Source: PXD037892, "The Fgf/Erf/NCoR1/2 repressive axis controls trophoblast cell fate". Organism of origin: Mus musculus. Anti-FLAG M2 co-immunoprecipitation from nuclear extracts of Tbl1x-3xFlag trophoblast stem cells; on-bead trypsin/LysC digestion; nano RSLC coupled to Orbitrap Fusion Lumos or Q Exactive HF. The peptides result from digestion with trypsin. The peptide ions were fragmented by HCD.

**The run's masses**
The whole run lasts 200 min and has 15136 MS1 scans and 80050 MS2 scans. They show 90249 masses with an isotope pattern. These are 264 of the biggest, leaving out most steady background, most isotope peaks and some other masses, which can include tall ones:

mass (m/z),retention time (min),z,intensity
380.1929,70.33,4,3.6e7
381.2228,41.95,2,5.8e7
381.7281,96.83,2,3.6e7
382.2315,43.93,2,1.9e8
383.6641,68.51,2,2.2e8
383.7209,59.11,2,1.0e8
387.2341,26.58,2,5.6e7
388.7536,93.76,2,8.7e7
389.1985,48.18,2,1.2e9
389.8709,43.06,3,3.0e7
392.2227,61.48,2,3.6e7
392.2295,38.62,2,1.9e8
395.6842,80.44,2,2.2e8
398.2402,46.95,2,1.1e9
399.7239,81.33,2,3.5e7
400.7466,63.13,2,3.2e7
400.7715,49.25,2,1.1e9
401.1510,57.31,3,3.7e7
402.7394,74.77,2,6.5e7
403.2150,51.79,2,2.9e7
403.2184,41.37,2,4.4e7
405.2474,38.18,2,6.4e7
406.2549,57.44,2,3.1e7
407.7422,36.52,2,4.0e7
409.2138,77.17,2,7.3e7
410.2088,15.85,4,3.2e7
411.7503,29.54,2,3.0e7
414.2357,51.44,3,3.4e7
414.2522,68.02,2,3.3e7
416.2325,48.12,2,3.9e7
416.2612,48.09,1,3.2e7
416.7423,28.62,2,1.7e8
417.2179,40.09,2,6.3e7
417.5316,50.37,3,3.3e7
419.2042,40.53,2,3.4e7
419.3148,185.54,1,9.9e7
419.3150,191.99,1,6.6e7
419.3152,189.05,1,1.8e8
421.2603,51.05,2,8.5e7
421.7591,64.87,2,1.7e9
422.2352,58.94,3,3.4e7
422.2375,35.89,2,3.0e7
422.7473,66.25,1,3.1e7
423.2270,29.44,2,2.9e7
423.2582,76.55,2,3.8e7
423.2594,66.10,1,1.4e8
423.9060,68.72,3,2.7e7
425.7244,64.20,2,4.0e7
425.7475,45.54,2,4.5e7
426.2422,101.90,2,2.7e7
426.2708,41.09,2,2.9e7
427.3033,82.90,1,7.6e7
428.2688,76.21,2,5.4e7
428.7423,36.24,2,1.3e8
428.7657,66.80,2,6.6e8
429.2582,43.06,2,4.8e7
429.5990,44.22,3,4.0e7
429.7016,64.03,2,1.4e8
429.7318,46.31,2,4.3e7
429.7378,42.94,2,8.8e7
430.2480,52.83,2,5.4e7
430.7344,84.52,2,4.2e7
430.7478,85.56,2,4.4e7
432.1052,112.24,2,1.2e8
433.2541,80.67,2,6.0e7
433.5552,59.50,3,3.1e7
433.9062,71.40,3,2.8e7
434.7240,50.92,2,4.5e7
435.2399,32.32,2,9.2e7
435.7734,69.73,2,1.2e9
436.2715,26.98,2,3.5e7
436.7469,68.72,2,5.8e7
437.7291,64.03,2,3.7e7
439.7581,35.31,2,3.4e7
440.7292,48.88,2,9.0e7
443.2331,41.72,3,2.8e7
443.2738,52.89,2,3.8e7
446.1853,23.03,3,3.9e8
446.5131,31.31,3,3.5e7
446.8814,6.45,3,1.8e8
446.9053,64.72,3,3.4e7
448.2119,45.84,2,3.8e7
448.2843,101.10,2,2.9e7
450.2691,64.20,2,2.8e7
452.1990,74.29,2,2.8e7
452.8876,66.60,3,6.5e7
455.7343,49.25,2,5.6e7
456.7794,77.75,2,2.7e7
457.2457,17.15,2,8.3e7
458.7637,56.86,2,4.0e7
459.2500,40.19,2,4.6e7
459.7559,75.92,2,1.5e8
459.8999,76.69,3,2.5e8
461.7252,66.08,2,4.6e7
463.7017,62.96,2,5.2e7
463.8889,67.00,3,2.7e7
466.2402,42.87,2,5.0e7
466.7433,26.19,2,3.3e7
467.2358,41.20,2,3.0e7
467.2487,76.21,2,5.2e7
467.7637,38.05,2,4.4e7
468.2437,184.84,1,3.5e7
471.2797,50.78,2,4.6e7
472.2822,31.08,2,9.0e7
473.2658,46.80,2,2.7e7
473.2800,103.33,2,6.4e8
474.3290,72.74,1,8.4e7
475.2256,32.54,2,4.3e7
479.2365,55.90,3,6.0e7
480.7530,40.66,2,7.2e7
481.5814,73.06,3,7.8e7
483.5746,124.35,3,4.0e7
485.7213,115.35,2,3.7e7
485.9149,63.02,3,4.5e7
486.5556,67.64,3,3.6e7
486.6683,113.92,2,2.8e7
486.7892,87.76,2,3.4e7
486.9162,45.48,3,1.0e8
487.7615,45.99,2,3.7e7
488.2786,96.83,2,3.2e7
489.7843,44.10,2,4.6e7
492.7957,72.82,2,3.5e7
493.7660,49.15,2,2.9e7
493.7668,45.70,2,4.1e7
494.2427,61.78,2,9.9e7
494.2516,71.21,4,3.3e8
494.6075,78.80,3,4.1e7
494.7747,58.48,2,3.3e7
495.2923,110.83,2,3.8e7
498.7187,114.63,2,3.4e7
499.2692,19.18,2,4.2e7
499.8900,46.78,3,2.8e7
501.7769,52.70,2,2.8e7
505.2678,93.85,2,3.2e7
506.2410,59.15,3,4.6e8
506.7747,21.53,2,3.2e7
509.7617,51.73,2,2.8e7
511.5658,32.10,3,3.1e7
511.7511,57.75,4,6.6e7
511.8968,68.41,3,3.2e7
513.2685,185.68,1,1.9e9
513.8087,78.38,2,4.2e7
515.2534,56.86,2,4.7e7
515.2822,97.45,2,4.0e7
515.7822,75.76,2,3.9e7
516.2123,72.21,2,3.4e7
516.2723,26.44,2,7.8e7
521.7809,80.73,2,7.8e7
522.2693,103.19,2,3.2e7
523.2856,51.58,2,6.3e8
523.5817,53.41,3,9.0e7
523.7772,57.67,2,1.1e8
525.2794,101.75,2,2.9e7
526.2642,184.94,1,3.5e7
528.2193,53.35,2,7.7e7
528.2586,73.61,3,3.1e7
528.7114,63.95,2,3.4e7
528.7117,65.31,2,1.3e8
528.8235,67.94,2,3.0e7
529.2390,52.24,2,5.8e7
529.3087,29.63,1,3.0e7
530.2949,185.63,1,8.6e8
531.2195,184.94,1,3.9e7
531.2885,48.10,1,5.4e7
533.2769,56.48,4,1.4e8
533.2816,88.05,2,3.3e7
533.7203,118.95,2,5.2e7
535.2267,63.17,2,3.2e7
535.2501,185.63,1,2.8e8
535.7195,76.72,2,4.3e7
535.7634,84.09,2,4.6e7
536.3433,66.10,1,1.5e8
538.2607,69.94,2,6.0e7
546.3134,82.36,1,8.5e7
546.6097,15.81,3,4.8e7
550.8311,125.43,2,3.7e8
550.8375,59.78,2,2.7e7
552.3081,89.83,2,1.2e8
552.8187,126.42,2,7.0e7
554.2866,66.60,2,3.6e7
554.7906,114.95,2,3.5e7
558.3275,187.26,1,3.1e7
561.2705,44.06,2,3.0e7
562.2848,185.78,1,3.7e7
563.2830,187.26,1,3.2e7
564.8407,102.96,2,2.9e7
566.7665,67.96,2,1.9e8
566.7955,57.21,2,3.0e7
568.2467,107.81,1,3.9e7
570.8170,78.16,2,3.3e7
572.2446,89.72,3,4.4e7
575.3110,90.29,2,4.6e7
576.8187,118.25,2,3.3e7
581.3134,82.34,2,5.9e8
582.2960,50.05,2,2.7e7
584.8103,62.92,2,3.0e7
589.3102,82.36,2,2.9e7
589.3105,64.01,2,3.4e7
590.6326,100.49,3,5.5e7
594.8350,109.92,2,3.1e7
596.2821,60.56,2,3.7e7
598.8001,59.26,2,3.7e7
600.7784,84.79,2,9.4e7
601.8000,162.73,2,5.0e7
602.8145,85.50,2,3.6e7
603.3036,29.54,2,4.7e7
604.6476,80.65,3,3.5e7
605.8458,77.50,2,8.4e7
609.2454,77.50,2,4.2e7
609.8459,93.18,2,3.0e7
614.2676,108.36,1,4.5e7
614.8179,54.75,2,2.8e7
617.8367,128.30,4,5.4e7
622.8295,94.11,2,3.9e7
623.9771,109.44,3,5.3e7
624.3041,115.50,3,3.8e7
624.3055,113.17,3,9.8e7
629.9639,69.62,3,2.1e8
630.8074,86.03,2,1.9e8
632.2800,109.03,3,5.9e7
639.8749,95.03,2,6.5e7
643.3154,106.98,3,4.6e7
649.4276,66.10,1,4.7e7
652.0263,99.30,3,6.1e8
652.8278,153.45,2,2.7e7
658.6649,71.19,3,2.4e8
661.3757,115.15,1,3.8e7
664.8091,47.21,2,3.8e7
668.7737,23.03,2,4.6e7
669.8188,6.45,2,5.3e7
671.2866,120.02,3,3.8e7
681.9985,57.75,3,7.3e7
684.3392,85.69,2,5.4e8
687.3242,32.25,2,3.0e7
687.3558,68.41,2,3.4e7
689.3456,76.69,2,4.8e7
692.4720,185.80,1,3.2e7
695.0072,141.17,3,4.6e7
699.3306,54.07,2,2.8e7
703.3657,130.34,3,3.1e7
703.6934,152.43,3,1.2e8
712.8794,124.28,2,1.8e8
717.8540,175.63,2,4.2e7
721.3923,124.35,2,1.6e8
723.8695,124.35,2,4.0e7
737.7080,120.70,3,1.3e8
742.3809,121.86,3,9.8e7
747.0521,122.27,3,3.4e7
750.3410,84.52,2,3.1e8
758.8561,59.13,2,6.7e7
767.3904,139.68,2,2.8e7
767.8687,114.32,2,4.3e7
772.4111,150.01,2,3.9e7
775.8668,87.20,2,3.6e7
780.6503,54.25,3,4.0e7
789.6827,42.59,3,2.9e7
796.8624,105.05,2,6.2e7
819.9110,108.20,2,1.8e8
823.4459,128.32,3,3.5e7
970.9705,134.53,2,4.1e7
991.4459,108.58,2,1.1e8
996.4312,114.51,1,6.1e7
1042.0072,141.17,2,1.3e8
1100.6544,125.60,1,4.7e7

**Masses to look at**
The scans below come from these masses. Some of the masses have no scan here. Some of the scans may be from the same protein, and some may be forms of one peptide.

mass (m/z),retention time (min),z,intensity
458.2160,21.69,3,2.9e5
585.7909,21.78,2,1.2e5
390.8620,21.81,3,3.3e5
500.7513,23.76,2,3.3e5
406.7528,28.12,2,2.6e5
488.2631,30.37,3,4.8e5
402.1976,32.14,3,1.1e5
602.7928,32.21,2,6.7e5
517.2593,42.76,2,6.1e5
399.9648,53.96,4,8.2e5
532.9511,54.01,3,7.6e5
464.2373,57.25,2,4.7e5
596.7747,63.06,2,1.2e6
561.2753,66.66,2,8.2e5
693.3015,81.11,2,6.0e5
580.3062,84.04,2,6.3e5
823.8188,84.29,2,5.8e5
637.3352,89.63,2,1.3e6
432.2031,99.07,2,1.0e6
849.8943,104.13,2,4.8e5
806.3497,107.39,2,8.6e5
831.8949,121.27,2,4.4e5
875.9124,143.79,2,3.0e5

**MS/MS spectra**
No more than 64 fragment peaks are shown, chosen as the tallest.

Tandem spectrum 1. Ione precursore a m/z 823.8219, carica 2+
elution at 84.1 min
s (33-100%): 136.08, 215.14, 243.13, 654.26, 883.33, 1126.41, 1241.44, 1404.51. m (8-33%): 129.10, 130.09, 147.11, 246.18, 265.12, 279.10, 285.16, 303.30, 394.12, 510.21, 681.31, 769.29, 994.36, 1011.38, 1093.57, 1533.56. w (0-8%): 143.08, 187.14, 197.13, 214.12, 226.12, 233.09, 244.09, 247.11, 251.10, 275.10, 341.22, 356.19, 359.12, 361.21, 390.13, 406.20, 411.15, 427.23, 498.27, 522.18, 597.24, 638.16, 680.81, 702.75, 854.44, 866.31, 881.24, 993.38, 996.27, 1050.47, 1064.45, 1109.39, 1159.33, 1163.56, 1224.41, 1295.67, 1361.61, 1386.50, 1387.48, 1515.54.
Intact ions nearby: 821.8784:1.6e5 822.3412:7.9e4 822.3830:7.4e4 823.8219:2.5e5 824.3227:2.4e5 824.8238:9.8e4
Candidate peptides:
1. IEYDDQNDGSC[Methylthio]DVK	0.99
Peak annotations:
129.10: y1-H2O
130.09: y1-NH3
136.08: immonium Y
147.11: y1
215.14: a2
243.13: b2
244.09: DQ internal
246.18: y2
251.10: YD-CO internal
279.10: YD internal
359.12: DDQ internal
361.21: y3
394.12: YDD internal
406.20: b3
510.21: y4
522.18: YDDQ internal
597.24: y5
654.26: y6
702.75: y12++
769.29: y7
866.31: y8-NH3
883.33: y8
993.38: b8
994.36: y9-NH3
1011.38: y9
1109.39: y10-NH3
1126.41: y10
1224.41: y11-NH3
1241.44: y11
1386.50: y12-H2O
1387.48: y12-NH3
1404.51: y12
1515.54: y13-H2O
1533.56: y13

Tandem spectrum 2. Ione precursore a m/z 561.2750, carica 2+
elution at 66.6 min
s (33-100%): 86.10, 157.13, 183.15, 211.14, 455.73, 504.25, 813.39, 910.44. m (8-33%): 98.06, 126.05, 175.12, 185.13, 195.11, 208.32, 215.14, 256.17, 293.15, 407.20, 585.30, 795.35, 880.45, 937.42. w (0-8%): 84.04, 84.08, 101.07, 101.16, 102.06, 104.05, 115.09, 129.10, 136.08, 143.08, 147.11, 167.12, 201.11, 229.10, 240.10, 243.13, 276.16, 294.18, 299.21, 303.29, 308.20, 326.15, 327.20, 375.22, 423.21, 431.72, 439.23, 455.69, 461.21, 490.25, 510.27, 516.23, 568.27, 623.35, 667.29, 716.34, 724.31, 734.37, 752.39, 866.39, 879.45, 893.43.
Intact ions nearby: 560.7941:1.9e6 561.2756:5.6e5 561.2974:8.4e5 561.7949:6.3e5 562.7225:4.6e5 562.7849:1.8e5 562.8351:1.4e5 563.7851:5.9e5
Candidate peptides:
1. LAAAANC[Methylthio]QVSK	0.98
Peak annotations:
84.04: immonium Q-NH3
84.08: immonium K-NH3
86.10: immonium L/I
101.07: immonium Q
129.10: y1-H2O
147.11: y1
157.13: a2
167.12: b2-H2O
185.13: b2
256.17: b3
299.21: a4
327.20: b4
724.31: y6
795.35: y7
866.39: y8
937.42: y9
Further peaks fit a co-eluting peptide: LPPPMPPSER [z=2] - y1 175.12, b2 211.14, b3 308.20, y5 585.30, y6 716.34, y7 813.39, y8 910.44

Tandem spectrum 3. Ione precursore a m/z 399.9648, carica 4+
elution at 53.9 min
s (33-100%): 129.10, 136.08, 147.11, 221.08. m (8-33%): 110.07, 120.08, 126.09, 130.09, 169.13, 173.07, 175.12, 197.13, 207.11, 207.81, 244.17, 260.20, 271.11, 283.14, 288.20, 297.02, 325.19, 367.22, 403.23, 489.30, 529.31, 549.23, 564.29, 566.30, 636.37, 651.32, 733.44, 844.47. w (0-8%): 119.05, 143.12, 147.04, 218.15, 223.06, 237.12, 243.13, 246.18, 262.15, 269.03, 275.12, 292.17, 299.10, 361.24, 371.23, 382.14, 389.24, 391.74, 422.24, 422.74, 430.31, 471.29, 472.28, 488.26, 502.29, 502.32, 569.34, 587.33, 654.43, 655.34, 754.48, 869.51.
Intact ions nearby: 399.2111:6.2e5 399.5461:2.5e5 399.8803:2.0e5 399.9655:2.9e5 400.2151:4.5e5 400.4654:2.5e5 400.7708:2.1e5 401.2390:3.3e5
Candidate peptides:
1. C[Methylthio]VYKPVQPGPHVVK	0.90
Peak annotations:
110.07: immonium H
129.10: y1-H2O
130.09: y1-NH3
136.08: immonium Y
147.11: y1
221.08: a2
246.18: y2
325.19: PVQ internal
367.22: y7++
422.74: y8-NH3++
472.28: y9-NH3++
488.26: PGPHV internal
529.31: y10++
587.33: PGPHVV internal
733.44: y7
844.47: y8-NH3

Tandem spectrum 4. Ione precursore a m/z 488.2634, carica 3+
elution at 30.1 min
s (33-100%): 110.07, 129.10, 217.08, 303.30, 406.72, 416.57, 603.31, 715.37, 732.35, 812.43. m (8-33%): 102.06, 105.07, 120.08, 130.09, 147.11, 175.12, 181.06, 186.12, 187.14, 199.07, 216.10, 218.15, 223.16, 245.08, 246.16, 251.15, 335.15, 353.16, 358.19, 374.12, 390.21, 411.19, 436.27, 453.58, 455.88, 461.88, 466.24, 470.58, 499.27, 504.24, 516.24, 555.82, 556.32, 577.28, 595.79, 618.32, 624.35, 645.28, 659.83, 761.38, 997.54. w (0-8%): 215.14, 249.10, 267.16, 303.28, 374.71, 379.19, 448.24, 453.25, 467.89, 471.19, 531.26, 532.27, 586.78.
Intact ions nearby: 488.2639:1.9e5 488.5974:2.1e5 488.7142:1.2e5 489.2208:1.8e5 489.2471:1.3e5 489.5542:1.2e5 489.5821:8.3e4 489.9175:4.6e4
Candidate peptides:
1. SQHLGKPPEVTNR	0.99
Peak annotations:
102.06: immonium E
110.07: immonium H
175.12: y1
199.07: b2-NH3
216.10: b2
335.15: b3-H2O
353.16: b3
358.19: y6++
374.71: b7++
390.21: y3
406.72: y7++
416.57: y11+++
436.27: HLGK internal
466.24: b4
499.27: y9++
555.82: y10++
556.32: y10++ iso1
618.32: y5
624.35: y11++
715.37: y6
812.43: y7
997.54: y9

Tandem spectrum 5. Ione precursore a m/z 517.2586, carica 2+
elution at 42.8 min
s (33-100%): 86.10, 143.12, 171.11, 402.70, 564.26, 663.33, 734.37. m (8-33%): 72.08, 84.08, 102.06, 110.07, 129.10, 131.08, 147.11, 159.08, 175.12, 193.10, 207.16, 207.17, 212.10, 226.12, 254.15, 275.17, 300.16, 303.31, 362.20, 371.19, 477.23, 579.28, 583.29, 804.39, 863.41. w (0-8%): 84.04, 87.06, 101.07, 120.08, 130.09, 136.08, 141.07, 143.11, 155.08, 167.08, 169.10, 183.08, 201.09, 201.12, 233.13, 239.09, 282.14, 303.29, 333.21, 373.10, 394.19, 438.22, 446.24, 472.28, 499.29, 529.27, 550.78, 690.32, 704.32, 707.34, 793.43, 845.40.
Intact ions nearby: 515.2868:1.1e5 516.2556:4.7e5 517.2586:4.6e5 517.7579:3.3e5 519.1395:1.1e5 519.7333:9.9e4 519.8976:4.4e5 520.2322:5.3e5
Candidate peptides:
1. GLEAVSDSGAK	0.99
Peak annotations:
72.08: immonium V
84.04: immonium E-H2O
84.08: immonium K-NH3
86.10: immonium L/I
102.06: immonium E
129.10: y1-H2O
130.09: y1-NH3
143.12: a2
147.11: y1
171.11: b2
183.08: EA-H2O internal
201.09: EA internal
201.12: y2-NH3
275.17: y3
282.14: b3-H2O
300.16: b3
362.20: y4
371.19: b4
477.23: y5
564.26: y6
663.33: y7
734.37: y8
845.40: y9-H2O
863.41: y9

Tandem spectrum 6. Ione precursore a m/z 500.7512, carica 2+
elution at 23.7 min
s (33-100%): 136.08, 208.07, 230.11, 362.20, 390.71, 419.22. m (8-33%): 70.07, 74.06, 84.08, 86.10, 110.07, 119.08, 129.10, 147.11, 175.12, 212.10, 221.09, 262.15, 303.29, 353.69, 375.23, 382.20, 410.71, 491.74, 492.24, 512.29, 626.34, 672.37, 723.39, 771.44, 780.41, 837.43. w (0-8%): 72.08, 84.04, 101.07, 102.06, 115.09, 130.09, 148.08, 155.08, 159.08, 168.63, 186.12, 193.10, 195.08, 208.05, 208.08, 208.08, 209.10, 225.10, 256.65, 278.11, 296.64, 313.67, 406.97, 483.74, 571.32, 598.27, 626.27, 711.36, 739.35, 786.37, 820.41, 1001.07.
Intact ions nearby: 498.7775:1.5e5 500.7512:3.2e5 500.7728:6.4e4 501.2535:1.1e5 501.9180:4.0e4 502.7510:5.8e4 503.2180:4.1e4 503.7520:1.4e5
Candidate peptides:
1. YGGPNHISR	0.99
Peak annotations:
70.07: immonium P
86.10: immonium L/I
110.07: immonium H
136.08: immonium Y
155.08: GP internal
175.12: y1
193.10: a2
212.10: PN internal
221.09: b2
256.65: y4++
262.15: y2
278.11: b3
313.67: y5++
353.69: y6-NH3++
362.20: y6++
375.23: y3
382.20: y7-NH3++
390.71: y7++
410.71: y8-NH3++
419.22: y8++
491.74: precursor-H2O++
492.24: precursor-NH3++
512.29: y4
598.27: a6
626.27: b6
626.34: y5
723.39: y6
739.35: b7
780.41: y7
820.41: y8-NH3
837.43: y8

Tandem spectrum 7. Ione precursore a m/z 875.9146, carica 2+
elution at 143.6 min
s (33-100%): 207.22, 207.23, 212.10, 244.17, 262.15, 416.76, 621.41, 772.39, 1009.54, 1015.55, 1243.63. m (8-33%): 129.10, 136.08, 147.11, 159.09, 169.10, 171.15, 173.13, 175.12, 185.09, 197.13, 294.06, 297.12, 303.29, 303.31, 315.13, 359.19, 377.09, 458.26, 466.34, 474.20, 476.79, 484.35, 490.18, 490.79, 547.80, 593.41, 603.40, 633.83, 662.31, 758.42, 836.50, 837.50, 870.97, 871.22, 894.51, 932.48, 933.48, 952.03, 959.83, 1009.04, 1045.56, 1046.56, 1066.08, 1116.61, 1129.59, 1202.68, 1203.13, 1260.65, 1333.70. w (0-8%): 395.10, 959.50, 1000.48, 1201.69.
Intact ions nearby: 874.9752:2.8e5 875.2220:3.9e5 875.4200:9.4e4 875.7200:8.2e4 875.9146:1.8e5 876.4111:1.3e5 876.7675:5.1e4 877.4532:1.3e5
Candidate peptides:
1. SGC[Methylthio]TINNPAEFIVDPK	0.99
Peak annotations:
129.10: y1-H2O
147.11: y1
244.17: y2
294.06: b3
359.19: y3
377.09: b4-H2O
395.10: b4
458.26: y4
490.18: b5-H2O
1015.55: y9
1129.59: y10
1243.63: y11

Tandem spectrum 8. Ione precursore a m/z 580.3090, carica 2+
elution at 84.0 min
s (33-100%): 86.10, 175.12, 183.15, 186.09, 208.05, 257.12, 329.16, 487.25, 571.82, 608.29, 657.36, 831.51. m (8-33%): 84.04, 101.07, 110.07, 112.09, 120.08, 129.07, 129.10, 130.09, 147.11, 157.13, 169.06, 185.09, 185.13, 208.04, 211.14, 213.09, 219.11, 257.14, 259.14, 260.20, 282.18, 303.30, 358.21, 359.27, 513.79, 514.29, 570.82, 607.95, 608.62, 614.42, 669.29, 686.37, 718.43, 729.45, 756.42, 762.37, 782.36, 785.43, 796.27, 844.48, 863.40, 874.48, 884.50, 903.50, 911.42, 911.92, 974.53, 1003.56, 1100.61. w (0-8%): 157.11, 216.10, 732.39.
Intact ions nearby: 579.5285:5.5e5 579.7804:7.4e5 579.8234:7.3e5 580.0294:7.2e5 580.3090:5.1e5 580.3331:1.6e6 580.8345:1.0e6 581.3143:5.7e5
Candidate peptides:
1. GQAFVGLPNEK	0.99
Peak annotations:
84.04: immonium E-H2O
86.10: immonium L/I
101.07: immonium Q
120.08: immonium F
129.10: y1-H2O
130.09: y1-NH3
147.11: y1
169.06: b2-NH3
186.09: b2
257.12: b3
487.25: y4
657.36: y6
756.42: y7
903.50: y8
974.53: y9
Further peaks fit a co-eluting peptide: RGDLPFVVTR [z=2] - y1 175.12, b3 329.16, b6 686.37, y6 718.43, b7 785.43, y7 831.51, b8 884.50, y9 1003.56

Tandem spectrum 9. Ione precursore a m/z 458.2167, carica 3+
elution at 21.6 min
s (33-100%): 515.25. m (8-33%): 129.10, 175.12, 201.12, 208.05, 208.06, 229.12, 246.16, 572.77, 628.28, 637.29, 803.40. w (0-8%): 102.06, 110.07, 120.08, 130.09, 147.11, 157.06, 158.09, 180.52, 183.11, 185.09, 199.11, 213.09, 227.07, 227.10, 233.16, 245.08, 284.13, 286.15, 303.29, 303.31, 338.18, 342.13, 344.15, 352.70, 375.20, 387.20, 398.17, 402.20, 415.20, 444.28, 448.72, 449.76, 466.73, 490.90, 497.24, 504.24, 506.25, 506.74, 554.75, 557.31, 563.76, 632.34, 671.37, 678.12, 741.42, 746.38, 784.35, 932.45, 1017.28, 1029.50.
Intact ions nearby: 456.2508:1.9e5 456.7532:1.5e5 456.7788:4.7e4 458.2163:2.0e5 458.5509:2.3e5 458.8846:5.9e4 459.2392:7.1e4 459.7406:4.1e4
Candidate peptides:
1. VEDPEGNKEEAR	0.99
Peak annotations:
102.06: immonium E
158.09: y1-NH3
175.12: y1
185.09: DP-CO internal
199.11: PE-CO internal
201.12: a2
213.09: DP internal
227.07: ED-H2O internal
227.10: PE internal
229.12: b2
245.08: ED internal
246.16: y2
284.13: PEG internal
342.13: EDP internal
344.15: b3
375.20: y3
398.17: PEGN internal
402.20: y7++
466.73: y8++
504.24: y4
506.25: y9-H2O++
506.74: y9-NH3++
515.25: y9++
563.76: y10-H2O++
572.77: y10++
628.28: y11-H2O++
632.34: y5
637.29: y11++
746.38: y6
803.40: y7
932.45: y8
1029.50: y9

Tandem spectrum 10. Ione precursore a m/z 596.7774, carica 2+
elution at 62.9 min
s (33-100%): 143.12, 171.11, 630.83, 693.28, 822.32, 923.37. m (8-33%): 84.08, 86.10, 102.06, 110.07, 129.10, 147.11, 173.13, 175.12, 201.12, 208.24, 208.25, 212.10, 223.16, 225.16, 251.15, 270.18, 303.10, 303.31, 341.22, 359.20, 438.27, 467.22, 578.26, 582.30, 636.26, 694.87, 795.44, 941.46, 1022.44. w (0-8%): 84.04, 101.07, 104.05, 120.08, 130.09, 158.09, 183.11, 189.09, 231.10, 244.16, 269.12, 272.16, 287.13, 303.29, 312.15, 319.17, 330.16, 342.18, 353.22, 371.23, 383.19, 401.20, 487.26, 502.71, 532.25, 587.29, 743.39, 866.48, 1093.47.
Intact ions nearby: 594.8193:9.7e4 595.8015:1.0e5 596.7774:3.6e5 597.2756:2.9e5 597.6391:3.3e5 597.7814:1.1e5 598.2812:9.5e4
Candidate peptides:
1. VAVTEGC[Methylthio]QPSR	0.99
Peak annotations:
84.04: immonium E-H2O
101.07: immonium Q
102.06: immonium E
143.12: a2
158.09: y1-NH3
171.11: b2
173.13: VT-CO internal
175.12: y1
183.11: VT-H2O internal
201.12: VT internal
231.10: TE internal
270.18: b3
272.16: AVT internal
312.15: VTE-H2O internal
330.16: VTE internal
342.18: y3-NH3
353.22: b4-H2O
359.20: y3
371.23: b4
401.20: AVTE internal
487.26: y4
502.71: y9-H2O++
636.26: y5
693.28: y6
822.32: y7
923.37: y8
1022.44: y9
1093.47: y10

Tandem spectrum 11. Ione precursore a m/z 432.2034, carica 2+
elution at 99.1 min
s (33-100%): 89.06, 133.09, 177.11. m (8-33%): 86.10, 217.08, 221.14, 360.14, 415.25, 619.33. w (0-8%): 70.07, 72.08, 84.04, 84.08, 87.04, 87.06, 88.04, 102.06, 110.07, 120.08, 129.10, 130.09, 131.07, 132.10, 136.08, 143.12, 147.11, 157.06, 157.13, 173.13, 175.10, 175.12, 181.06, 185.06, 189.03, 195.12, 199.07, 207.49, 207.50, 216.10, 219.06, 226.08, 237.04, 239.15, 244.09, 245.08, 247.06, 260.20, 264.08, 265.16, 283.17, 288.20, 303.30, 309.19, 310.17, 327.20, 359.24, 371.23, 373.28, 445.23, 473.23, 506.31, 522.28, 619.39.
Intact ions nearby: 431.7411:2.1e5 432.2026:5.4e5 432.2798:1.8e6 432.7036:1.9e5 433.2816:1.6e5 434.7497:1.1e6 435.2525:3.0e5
Candidate peptides:
1. DEPC[Methylthio]LLK	0.95
Peak annotations:
70.07: immonium P
84.04: immonium E-H2O
84.08: immonium K-NH3
86.10: immonium L/I
88.04: a1
102.06: immonium E
129.10: y1-H2O
130.09: y1-NH3
147.11: y1
217.08: a2
245.08: b2
260.20: y2
310.17: y5++
373.28: y3
522.28: y4
619.33: y5

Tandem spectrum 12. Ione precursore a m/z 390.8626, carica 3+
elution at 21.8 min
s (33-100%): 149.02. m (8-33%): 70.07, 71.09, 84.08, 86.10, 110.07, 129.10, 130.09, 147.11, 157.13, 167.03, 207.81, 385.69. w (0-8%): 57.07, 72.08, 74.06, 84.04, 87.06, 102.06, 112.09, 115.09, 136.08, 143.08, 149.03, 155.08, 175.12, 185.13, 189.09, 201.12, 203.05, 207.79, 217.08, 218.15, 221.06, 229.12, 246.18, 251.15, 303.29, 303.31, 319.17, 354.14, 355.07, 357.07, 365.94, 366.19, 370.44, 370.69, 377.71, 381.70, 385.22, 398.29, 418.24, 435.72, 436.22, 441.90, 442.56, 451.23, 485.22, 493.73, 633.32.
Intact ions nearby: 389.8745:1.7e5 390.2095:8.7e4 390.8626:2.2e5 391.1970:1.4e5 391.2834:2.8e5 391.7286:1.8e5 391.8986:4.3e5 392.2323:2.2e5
Candidate peptides:
1. ALDTHDQGSVK	0.99
Peak annotations:
72.08: immonium V
74.06: y1++
84.04: immonium Q-NH3
84.08: immonium K-NH3
86.10: immonium L/I
110.07: immonium H
129.10: y1-H2O
130.09: y1-NH3
147.11: y1
157.13: a2
185.13: b2
246.18: y2
354.14: DTH internal
385.69: y7++
436.22: y8++
493.73: y9++
633.32: y6

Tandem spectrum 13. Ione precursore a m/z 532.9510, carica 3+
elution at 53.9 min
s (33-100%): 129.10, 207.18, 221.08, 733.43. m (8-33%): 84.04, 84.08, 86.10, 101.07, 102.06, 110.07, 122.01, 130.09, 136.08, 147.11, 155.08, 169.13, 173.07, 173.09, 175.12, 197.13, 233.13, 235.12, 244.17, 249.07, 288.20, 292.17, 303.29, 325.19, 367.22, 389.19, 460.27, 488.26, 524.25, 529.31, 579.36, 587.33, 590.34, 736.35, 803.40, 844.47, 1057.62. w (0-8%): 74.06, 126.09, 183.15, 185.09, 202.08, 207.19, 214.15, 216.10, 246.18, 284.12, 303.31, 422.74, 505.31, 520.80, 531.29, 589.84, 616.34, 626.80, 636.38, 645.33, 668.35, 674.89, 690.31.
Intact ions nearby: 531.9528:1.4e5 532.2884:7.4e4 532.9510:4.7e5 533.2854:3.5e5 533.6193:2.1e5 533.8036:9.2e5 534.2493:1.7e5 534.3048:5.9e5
The same neutral mass as scan 3, at another charge and at about the same time. Recurring here: scan 3's y1, y2, y7, y7++ and y10++.
Candidate peptides:
1. C[Methylthio]VYKPVQPGPHVVK	0.99
Peak annotations:
74.06: y1++
84.04: immonium Q-NH3
84.08: immonium K-NH3
101.07: immonium Q
110.07: immonium H
122.01: a1
129.10: y1-H2O
130.09: y1-NH3
136.08: immonium Y
147.11: y1
221.08: a2
246.18: y2
249.07: b2
325.19: PVQ internal
367.22: y7++
389.19: PGPH internal
422.74: y8-NH3++
488.26: PGPHV internal
520.80: y10-NH3++
529.31: y10++
579.36: y5
587.33: PGPHVV internal
626.80: b11++
636.38: y6
674.89: y12++
733.43: y7
736.35: b6
844.47: y8-NH3
1057.62: y10

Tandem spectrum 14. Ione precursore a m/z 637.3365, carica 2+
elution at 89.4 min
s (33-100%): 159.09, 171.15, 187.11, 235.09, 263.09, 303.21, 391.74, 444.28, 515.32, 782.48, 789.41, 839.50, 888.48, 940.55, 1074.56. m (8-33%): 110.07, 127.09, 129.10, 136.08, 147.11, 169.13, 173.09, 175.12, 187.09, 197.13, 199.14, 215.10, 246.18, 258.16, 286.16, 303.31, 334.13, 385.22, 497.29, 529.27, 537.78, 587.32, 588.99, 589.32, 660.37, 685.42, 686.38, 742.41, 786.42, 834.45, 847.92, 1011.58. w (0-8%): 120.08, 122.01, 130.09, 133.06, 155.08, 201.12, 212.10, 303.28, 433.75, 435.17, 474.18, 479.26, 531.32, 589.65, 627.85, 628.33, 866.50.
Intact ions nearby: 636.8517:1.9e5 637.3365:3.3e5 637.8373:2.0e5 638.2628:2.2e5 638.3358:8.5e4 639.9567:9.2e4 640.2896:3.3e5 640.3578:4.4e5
Candidate peptides:
1. C[Methylthio]LATGPGIAPTVK	0.99
Peak annotations:
122.01: a1
127.09: GP-CO internal
129.10: y1-H2O
130.09: y1-NH3
147.11: y1
155.08: GP internal
173.09: AT internal
201.12: TV internal
212.10: GPG internal
235.09: a2
246.18: y2
263.09: b2
334.13: b3
391.74: y8++
435.17: b4
444.28: y4
474.18: b5-H2O
497.29: y11-H2O++
515.32: y5
628.33: precursor-H2O++
685.42: y7
782.48: y8
839.50: y9
940.55: y10
1011.58: y11

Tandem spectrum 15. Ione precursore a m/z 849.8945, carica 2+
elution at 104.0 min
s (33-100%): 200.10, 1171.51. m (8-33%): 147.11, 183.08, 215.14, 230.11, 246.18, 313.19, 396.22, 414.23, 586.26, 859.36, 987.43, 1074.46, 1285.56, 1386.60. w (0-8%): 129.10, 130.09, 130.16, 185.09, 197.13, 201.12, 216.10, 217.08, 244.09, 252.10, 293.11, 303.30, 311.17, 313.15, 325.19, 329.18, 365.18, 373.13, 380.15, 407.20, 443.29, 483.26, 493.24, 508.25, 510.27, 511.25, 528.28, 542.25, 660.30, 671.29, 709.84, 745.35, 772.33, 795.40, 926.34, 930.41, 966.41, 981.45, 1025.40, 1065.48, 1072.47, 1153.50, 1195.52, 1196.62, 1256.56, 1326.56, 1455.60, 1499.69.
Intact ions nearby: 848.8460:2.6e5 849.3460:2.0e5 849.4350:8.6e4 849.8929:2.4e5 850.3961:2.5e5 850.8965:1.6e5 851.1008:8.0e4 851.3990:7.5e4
Candidate peptides:
1. AQITNPSGASTEC[Methylthio]FVK	0.99
Peak annotations:
129.10: y1-H2O
130.09: y1-NH3
147.11: y1
183.08: b2-NH3
185.09: PS internal
197.13: IT-H2O internal
200.10: b2
215.14: IT internal
216.10: TN internal
246.18: y2
311.17: ITN-H2O internal
313.15: TNP internal
313.19: b3
329.18: ITN internal
396.22: b4-H2O
414.23: b4
510.27: b5-H2O
511.25: b5-NH3
528.28: b5
542.25: y4
586.26: y11++
671.29: y5
772.33: y6
859.36: y7
930.41: y8
987.43: y9
1074.46: y10
1153.50: y11-H2O
1171.51: y11
1285.56: y12
1386.60: y13
1499.69: y14

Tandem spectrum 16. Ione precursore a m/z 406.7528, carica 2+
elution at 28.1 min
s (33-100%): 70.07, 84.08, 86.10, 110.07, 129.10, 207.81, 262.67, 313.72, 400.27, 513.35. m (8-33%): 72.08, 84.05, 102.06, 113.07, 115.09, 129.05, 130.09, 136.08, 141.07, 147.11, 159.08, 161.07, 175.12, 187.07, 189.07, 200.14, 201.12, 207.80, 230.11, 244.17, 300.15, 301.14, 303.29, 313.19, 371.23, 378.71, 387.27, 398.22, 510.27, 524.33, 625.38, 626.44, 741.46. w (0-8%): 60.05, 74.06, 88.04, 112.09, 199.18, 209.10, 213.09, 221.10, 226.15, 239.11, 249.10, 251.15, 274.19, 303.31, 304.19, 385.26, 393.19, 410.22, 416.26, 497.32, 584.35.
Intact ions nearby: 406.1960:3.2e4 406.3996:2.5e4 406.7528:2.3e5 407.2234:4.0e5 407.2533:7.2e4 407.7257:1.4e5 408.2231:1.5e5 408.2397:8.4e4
Candidate peptides:
1. ADLIRPK	0.99
Peak annotations:
70.07: immonium P
84.08: immonium K-NH3
86.10: immonium L/I
88.04: immonium D
112.09: immonium R-NH3
129.10: y1-H2O
130.09: y1-NH3
147.11: y1
159.08: a2
187.07: b2
226.15: y2-H2O
244.17: y2
300.15: b3
313.72: y5++
371.23: y6++
400.27: y3
513.35: y4
626.44: y5
741.46: y6

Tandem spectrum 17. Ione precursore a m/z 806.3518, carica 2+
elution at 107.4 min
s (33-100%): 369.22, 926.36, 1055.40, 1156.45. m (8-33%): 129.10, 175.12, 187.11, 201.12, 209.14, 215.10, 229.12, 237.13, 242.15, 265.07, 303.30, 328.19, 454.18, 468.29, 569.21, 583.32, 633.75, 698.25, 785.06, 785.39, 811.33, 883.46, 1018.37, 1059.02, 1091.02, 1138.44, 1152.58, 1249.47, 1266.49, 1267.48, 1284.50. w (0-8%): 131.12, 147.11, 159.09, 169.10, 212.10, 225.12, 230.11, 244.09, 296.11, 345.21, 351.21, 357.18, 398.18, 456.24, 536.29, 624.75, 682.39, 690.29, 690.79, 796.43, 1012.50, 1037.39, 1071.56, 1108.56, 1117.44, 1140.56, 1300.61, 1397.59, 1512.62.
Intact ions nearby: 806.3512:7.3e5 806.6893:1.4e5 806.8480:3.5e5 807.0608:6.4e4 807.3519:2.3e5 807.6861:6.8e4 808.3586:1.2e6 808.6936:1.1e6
Candidate peptides:
1. VDIQTEDLEDGTC[Methylthio]K	0.90
Peak annotations:
129.10: y1-H2O
147.11: y1
187.11: a2
201.12: DI-CO internal
212.10: QT-H2O internal
215.10: b2
229.12: DI internal
230.11: QT internal
242.15: IQ internal
296.11: y2
328.19: b3
357.18: DIQ internal
454.18: y4
456.24: b4
569.21: y5
633.75: y11-H2O++
690.29: y12-H2O++
690.79: y12-H2O++ iso1
698.25: y6
811.33: y7
926.36: y8
1037.39: y9-H2O
1055.40: y9
1138.44: y10-H2O
1156.45: y10
1266.49: y11-H2O
1267.48: y11-NH3
1284.50: y11
1397.59: y12
1512.62: y13

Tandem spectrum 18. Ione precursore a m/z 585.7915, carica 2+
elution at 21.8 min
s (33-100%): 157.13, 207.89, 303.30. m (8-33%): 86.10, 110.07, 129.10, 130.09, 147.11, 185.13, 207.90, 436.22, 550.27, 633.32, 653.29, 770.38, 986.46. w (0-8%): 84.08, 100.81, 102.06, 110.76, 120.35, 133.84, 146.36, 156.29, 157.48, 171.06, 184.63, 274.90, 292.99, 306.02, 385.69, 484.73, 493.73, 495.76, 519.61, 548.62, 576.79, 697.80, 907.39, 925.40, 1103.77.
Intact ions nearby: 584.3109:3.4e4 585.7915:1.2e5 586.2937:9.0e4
Same neutral mass as scan 12, at another charge and at about the same time. The peaks in common include scan 12's b2, y1, y6, y7++, y8++ and y9++.
Candidate peptides:
1. ALDTHDQGSVK	0.99
Peak annotations:
84.08: immonium K-NH3
86.10: immonium L/I
110.07: immonium H
129.10: y1-H2O
130.09: y1-NH3
147.11: y1
157.13: a2
185.13: b2
385.69: y7++
436.22: y8++
484.73: y9-H2O++
493.73: y9++
550.27: y10++
576.79: precursor-H2O++
633.32: y6
653.29: b6
770.38: y7
907.39: b9-H2O
925.40: b9
986.46: y9

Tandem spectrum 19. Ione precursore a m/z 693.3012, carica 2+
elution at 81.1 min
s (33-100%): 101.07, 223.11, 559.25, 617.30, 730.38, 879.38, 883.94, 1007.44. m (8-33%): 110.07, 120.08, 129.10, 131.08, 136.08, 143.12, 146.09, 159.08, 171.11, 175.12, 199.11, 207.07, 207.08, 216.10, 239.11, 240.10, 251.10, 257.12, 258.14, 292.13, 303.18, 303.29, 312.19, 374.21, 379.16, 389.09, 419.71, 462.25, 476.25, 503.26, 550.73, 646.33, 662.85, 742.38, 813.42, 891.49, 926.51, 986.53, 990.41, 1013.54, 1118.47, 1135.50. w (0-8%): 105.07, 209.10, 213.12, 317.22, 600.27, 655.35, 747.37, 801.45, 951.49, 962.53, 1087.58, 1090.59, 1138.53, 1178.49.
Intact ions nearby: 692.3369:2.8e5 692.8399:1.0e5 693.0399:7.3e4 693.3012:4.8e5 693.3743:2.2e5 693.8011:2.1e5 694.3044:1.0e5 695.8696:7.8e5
Candidate peptides:
1. SYQQC[Methylthio]INEAQR	0.99
Peak annotations:
101.07: immonium Q
136.08: immonium Y
175.12: y1
223.11: a2
251.10: b2
257.12: QQ internal
292.13: YQ internal
303.18: y2
374.21: y3
379.16: b3
503.26: y4
559.25: y9-H2O++
600.27: y5-NH3
617.30: y5
730.38: y6
879.38: y7
990.41: y8-NH3
1007.44: y8
1118.47: y9-NH3
1135.50: y9

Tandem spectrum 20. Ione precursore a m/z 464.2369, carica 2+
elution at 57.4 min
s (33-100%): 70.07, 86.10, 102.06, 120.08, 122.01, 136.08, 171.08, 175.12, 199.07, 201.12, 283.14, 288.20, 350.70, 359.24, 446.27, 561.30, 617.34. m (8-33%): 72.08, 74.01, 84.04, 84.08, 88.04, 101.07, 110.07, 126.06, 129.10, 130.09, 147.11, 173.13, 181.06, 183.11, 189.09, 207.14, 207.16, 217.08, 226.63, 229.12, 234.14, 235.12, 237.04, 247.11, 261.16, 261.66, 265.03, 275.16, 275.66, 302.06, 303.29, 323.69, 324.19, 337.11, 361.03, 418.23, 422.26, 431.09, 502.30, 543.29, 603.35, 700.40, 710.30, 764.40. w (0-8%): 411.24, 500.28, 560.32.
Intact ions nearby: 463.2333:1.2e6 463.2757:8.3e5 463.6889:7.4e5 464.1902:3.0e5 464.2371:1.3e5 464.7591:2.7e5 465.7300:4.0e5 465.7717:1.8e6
Candidate peptides:
1. YFGAQSVR	0.99
Peak annotations:
72.08: immonium V
84.04: immonium Q-NH3
101.07: immonium Q
120.08: immonium F
136.08: immonium Y
175.12: y1
283.14: a2
543.29: y5-NH3
560.32: y5
617.34: y6
764.40: y7
Further peaks fit a co-eluting peptide: ESC[Methylthio]DSALR [z=2] - b2 217.08, y2 288.20, y3 359.24, y4 446.27, y5 561.30, y6 710.30

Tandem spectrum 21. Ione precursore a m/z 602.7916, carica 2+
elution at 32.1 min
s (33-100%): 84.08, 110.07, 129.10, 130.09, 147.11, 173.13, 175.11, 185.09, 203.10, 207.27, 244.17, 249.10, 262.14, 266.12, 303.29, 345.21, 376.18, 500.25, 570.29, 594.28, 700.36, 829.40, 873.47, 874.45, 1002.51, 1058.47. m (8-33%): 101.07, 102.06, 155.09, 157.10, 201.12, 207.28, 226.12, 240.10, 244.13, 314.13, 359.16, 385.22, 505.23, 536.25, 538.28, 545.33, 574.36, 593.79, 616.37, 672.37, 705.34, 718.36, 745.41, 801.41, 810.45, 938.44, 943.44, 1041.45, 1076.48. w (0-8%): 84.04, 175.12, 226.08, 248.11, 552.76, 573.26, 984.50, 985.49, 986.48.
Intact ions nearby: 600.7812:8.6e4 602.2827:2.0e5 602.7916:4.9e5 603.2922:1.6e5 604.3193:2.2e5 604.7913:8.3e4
Candidate peptides:
1. RLDDTVENDK	0.99
Peak annotations:
84.04: immonium E-H2O
84.08: immonium K-NH3
102.06: immonium E
129.10: y1-H2O
130.09: y1-NH3
147.11: y1
244.13: y2-H2O
262.14: y2
359.16: y3-NH3
376.18: y3
385.22: b3
500.25: b4
505.23: y4
593.79: precursor-H2O++
594.28: precursor-NH3++
672.37: a6
700.36: b6
705.34: y6
801.41: a7
829.40: b7
943.44: b8
1041.45: b9-NH3
1058.47: b9

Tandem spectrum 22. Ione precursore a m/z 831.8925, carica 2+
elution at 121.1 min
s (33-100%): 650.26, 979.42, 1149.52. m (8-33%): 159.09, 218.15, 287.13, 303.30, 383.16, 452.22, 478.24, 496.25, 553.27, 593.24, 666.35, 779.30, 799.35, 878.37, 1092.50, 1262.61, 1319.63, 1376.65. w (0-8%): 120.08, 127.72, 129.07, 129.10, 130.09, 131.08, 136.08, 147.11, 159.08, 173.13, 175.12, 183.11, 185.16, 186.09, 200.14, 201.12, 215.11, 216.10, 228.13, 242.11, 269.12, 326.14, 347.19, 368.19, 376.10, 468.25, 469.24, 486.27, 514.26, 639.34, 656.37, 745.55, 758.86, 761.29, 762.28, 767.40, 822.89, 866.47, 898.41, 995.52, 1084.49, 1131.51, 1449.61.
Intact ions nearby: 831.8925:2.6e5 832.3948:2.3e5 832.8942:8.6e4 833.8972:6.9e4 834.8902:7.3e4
Candidate peptides:
1. GAGTGGLGLTVEGPC[Methylthio]EAK	0.99
Peak annotations:
129.07: b2
129.10: y1-H2O
130.09: y1-NH3
131.08: GT-CO internal
147.11: y1
159.08: GT internal
186.09: b3
200.14: y2-H2O
201.12: y2-NH3
216.10: GTG internal
218.15: y2
228.13: GGL internal
269.12: b4-H2O
287.13: b4
326.14: b5-H2O
347.19: y3
376.10: PC[Methylthio]E internal
383.16: b6-H2O
486.27: a7
496.25: b7-H2O
514.26: b7
553.27: b8-H2O
593.24: y5
650.26: y6
666.35: b9-H2O
758.86: y16-H2O++
761.29: y7-H2O
762.28: y7-NH3
767.40: b10-H2O
779.30: y7
822.89: precursor-H2O++
866.47: b11-H2O
878.37: y8
979.42: y9
995.52: b12-H2O
1092.50: y10
1131.51: y11-H2O
1149.52: y11
1262.61: y12
1319.63: y13
1376.65: y14

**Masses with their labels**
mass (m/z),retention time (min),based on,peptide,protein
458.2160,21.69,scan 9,VEDPEGNKEEAR,Flnb
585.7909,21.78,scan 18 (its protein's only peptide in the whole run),ALDTHDQGSVK,Abraxas1 (rests on one peptide)
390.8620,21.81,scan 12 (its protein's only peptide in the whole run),ALDTHDQGSVK,Abraxas1 (rests on one peptide)
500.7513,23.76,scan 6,YGGPNHISR,Flnb
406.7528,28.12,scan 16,ADLIRPK,Epc1
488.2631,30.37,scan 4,SQHLGKPPEVTNR,Cope
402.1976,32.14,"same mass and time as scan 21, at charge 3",RLDDTVENDK,Rnpc3
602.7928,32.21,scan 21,RLDDTVENDK,Rnpc3
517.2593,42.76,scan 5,GLEAVSDSGAK,Flnb
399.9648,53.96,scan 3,C[Methylthio]VYKPVQPGPHVVK,Flnb
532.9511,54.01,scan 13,C[Methylthio]VYKPVQPGPHVVK,Flnb
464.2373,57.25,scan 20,YFGAQSVR,Rnpc3
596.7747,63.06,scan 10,VAVTEGC[Methylthio]QPSR,Flnb
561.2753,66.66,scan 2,LAAAANC[Methylthio]QVSK,Epc1
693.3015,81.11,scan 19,SYQQC[Methylthio]INEAQR,Cope
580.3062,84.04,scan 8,GQAFVGLPNEK,Rnpc3
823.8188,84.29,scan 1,IEYDDQNDGSC[Methylthio]DVK,Flnb
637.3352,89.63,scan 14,C[Methylthio]LATGPGIAPTVK,Flnb
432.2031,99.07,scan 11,DEPC[Methylthio]LLK,Flnb
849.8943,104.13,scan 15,AQITNPSGASTEC[Methylthio]FVK,Flnb
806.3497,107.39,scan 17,VDIQTEDLEDGTC[Methylthio]K,Flnb
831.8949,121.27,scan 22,GAGTGGLGLTVEGPC[Methylthio]EAK,Flnb (or a close relative)
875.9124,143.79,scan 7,SGC[Methylthio]TINNPAEFIVDPK,Flnb

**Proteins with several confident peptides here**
- Scans 1, 3, 5, 6, 7, 9, 10, 11, 13, 14, 15, 17 and 22: 12 peptides of Filamin-B (Flnb, Q80X90). These scans cover residues 293-304, 416-429, 594-607, 658-673, 1067-1084, 1167-1177, 1268-1283, 1320-1330, 1617-1629, 1949-1955, 2045-2058 and 2456-2464 of its 2602 residues. 1 of the peptides could also come from a close relative.
- Scans 2 and 16: 2 peptides of Enhancer of polycomb homolog 1 (Epc1, Q8C9X6). These scans cover residues 329-335 and 768-778 of its 813 residues.
- Scans 4 and 19: 2 peptides of Coatomer subunit epsilon (Cope, O89079). These scans cover residues 30-40 and 260-272 of its 308 residues.
- Scans 8, 20 and 21: 3 peptides of RNA-binding region-containing protein 3 (Rnpc3, Q3UZ01). These scans cover residues 49-56, 120-129 and 465-475 of its 514 residues.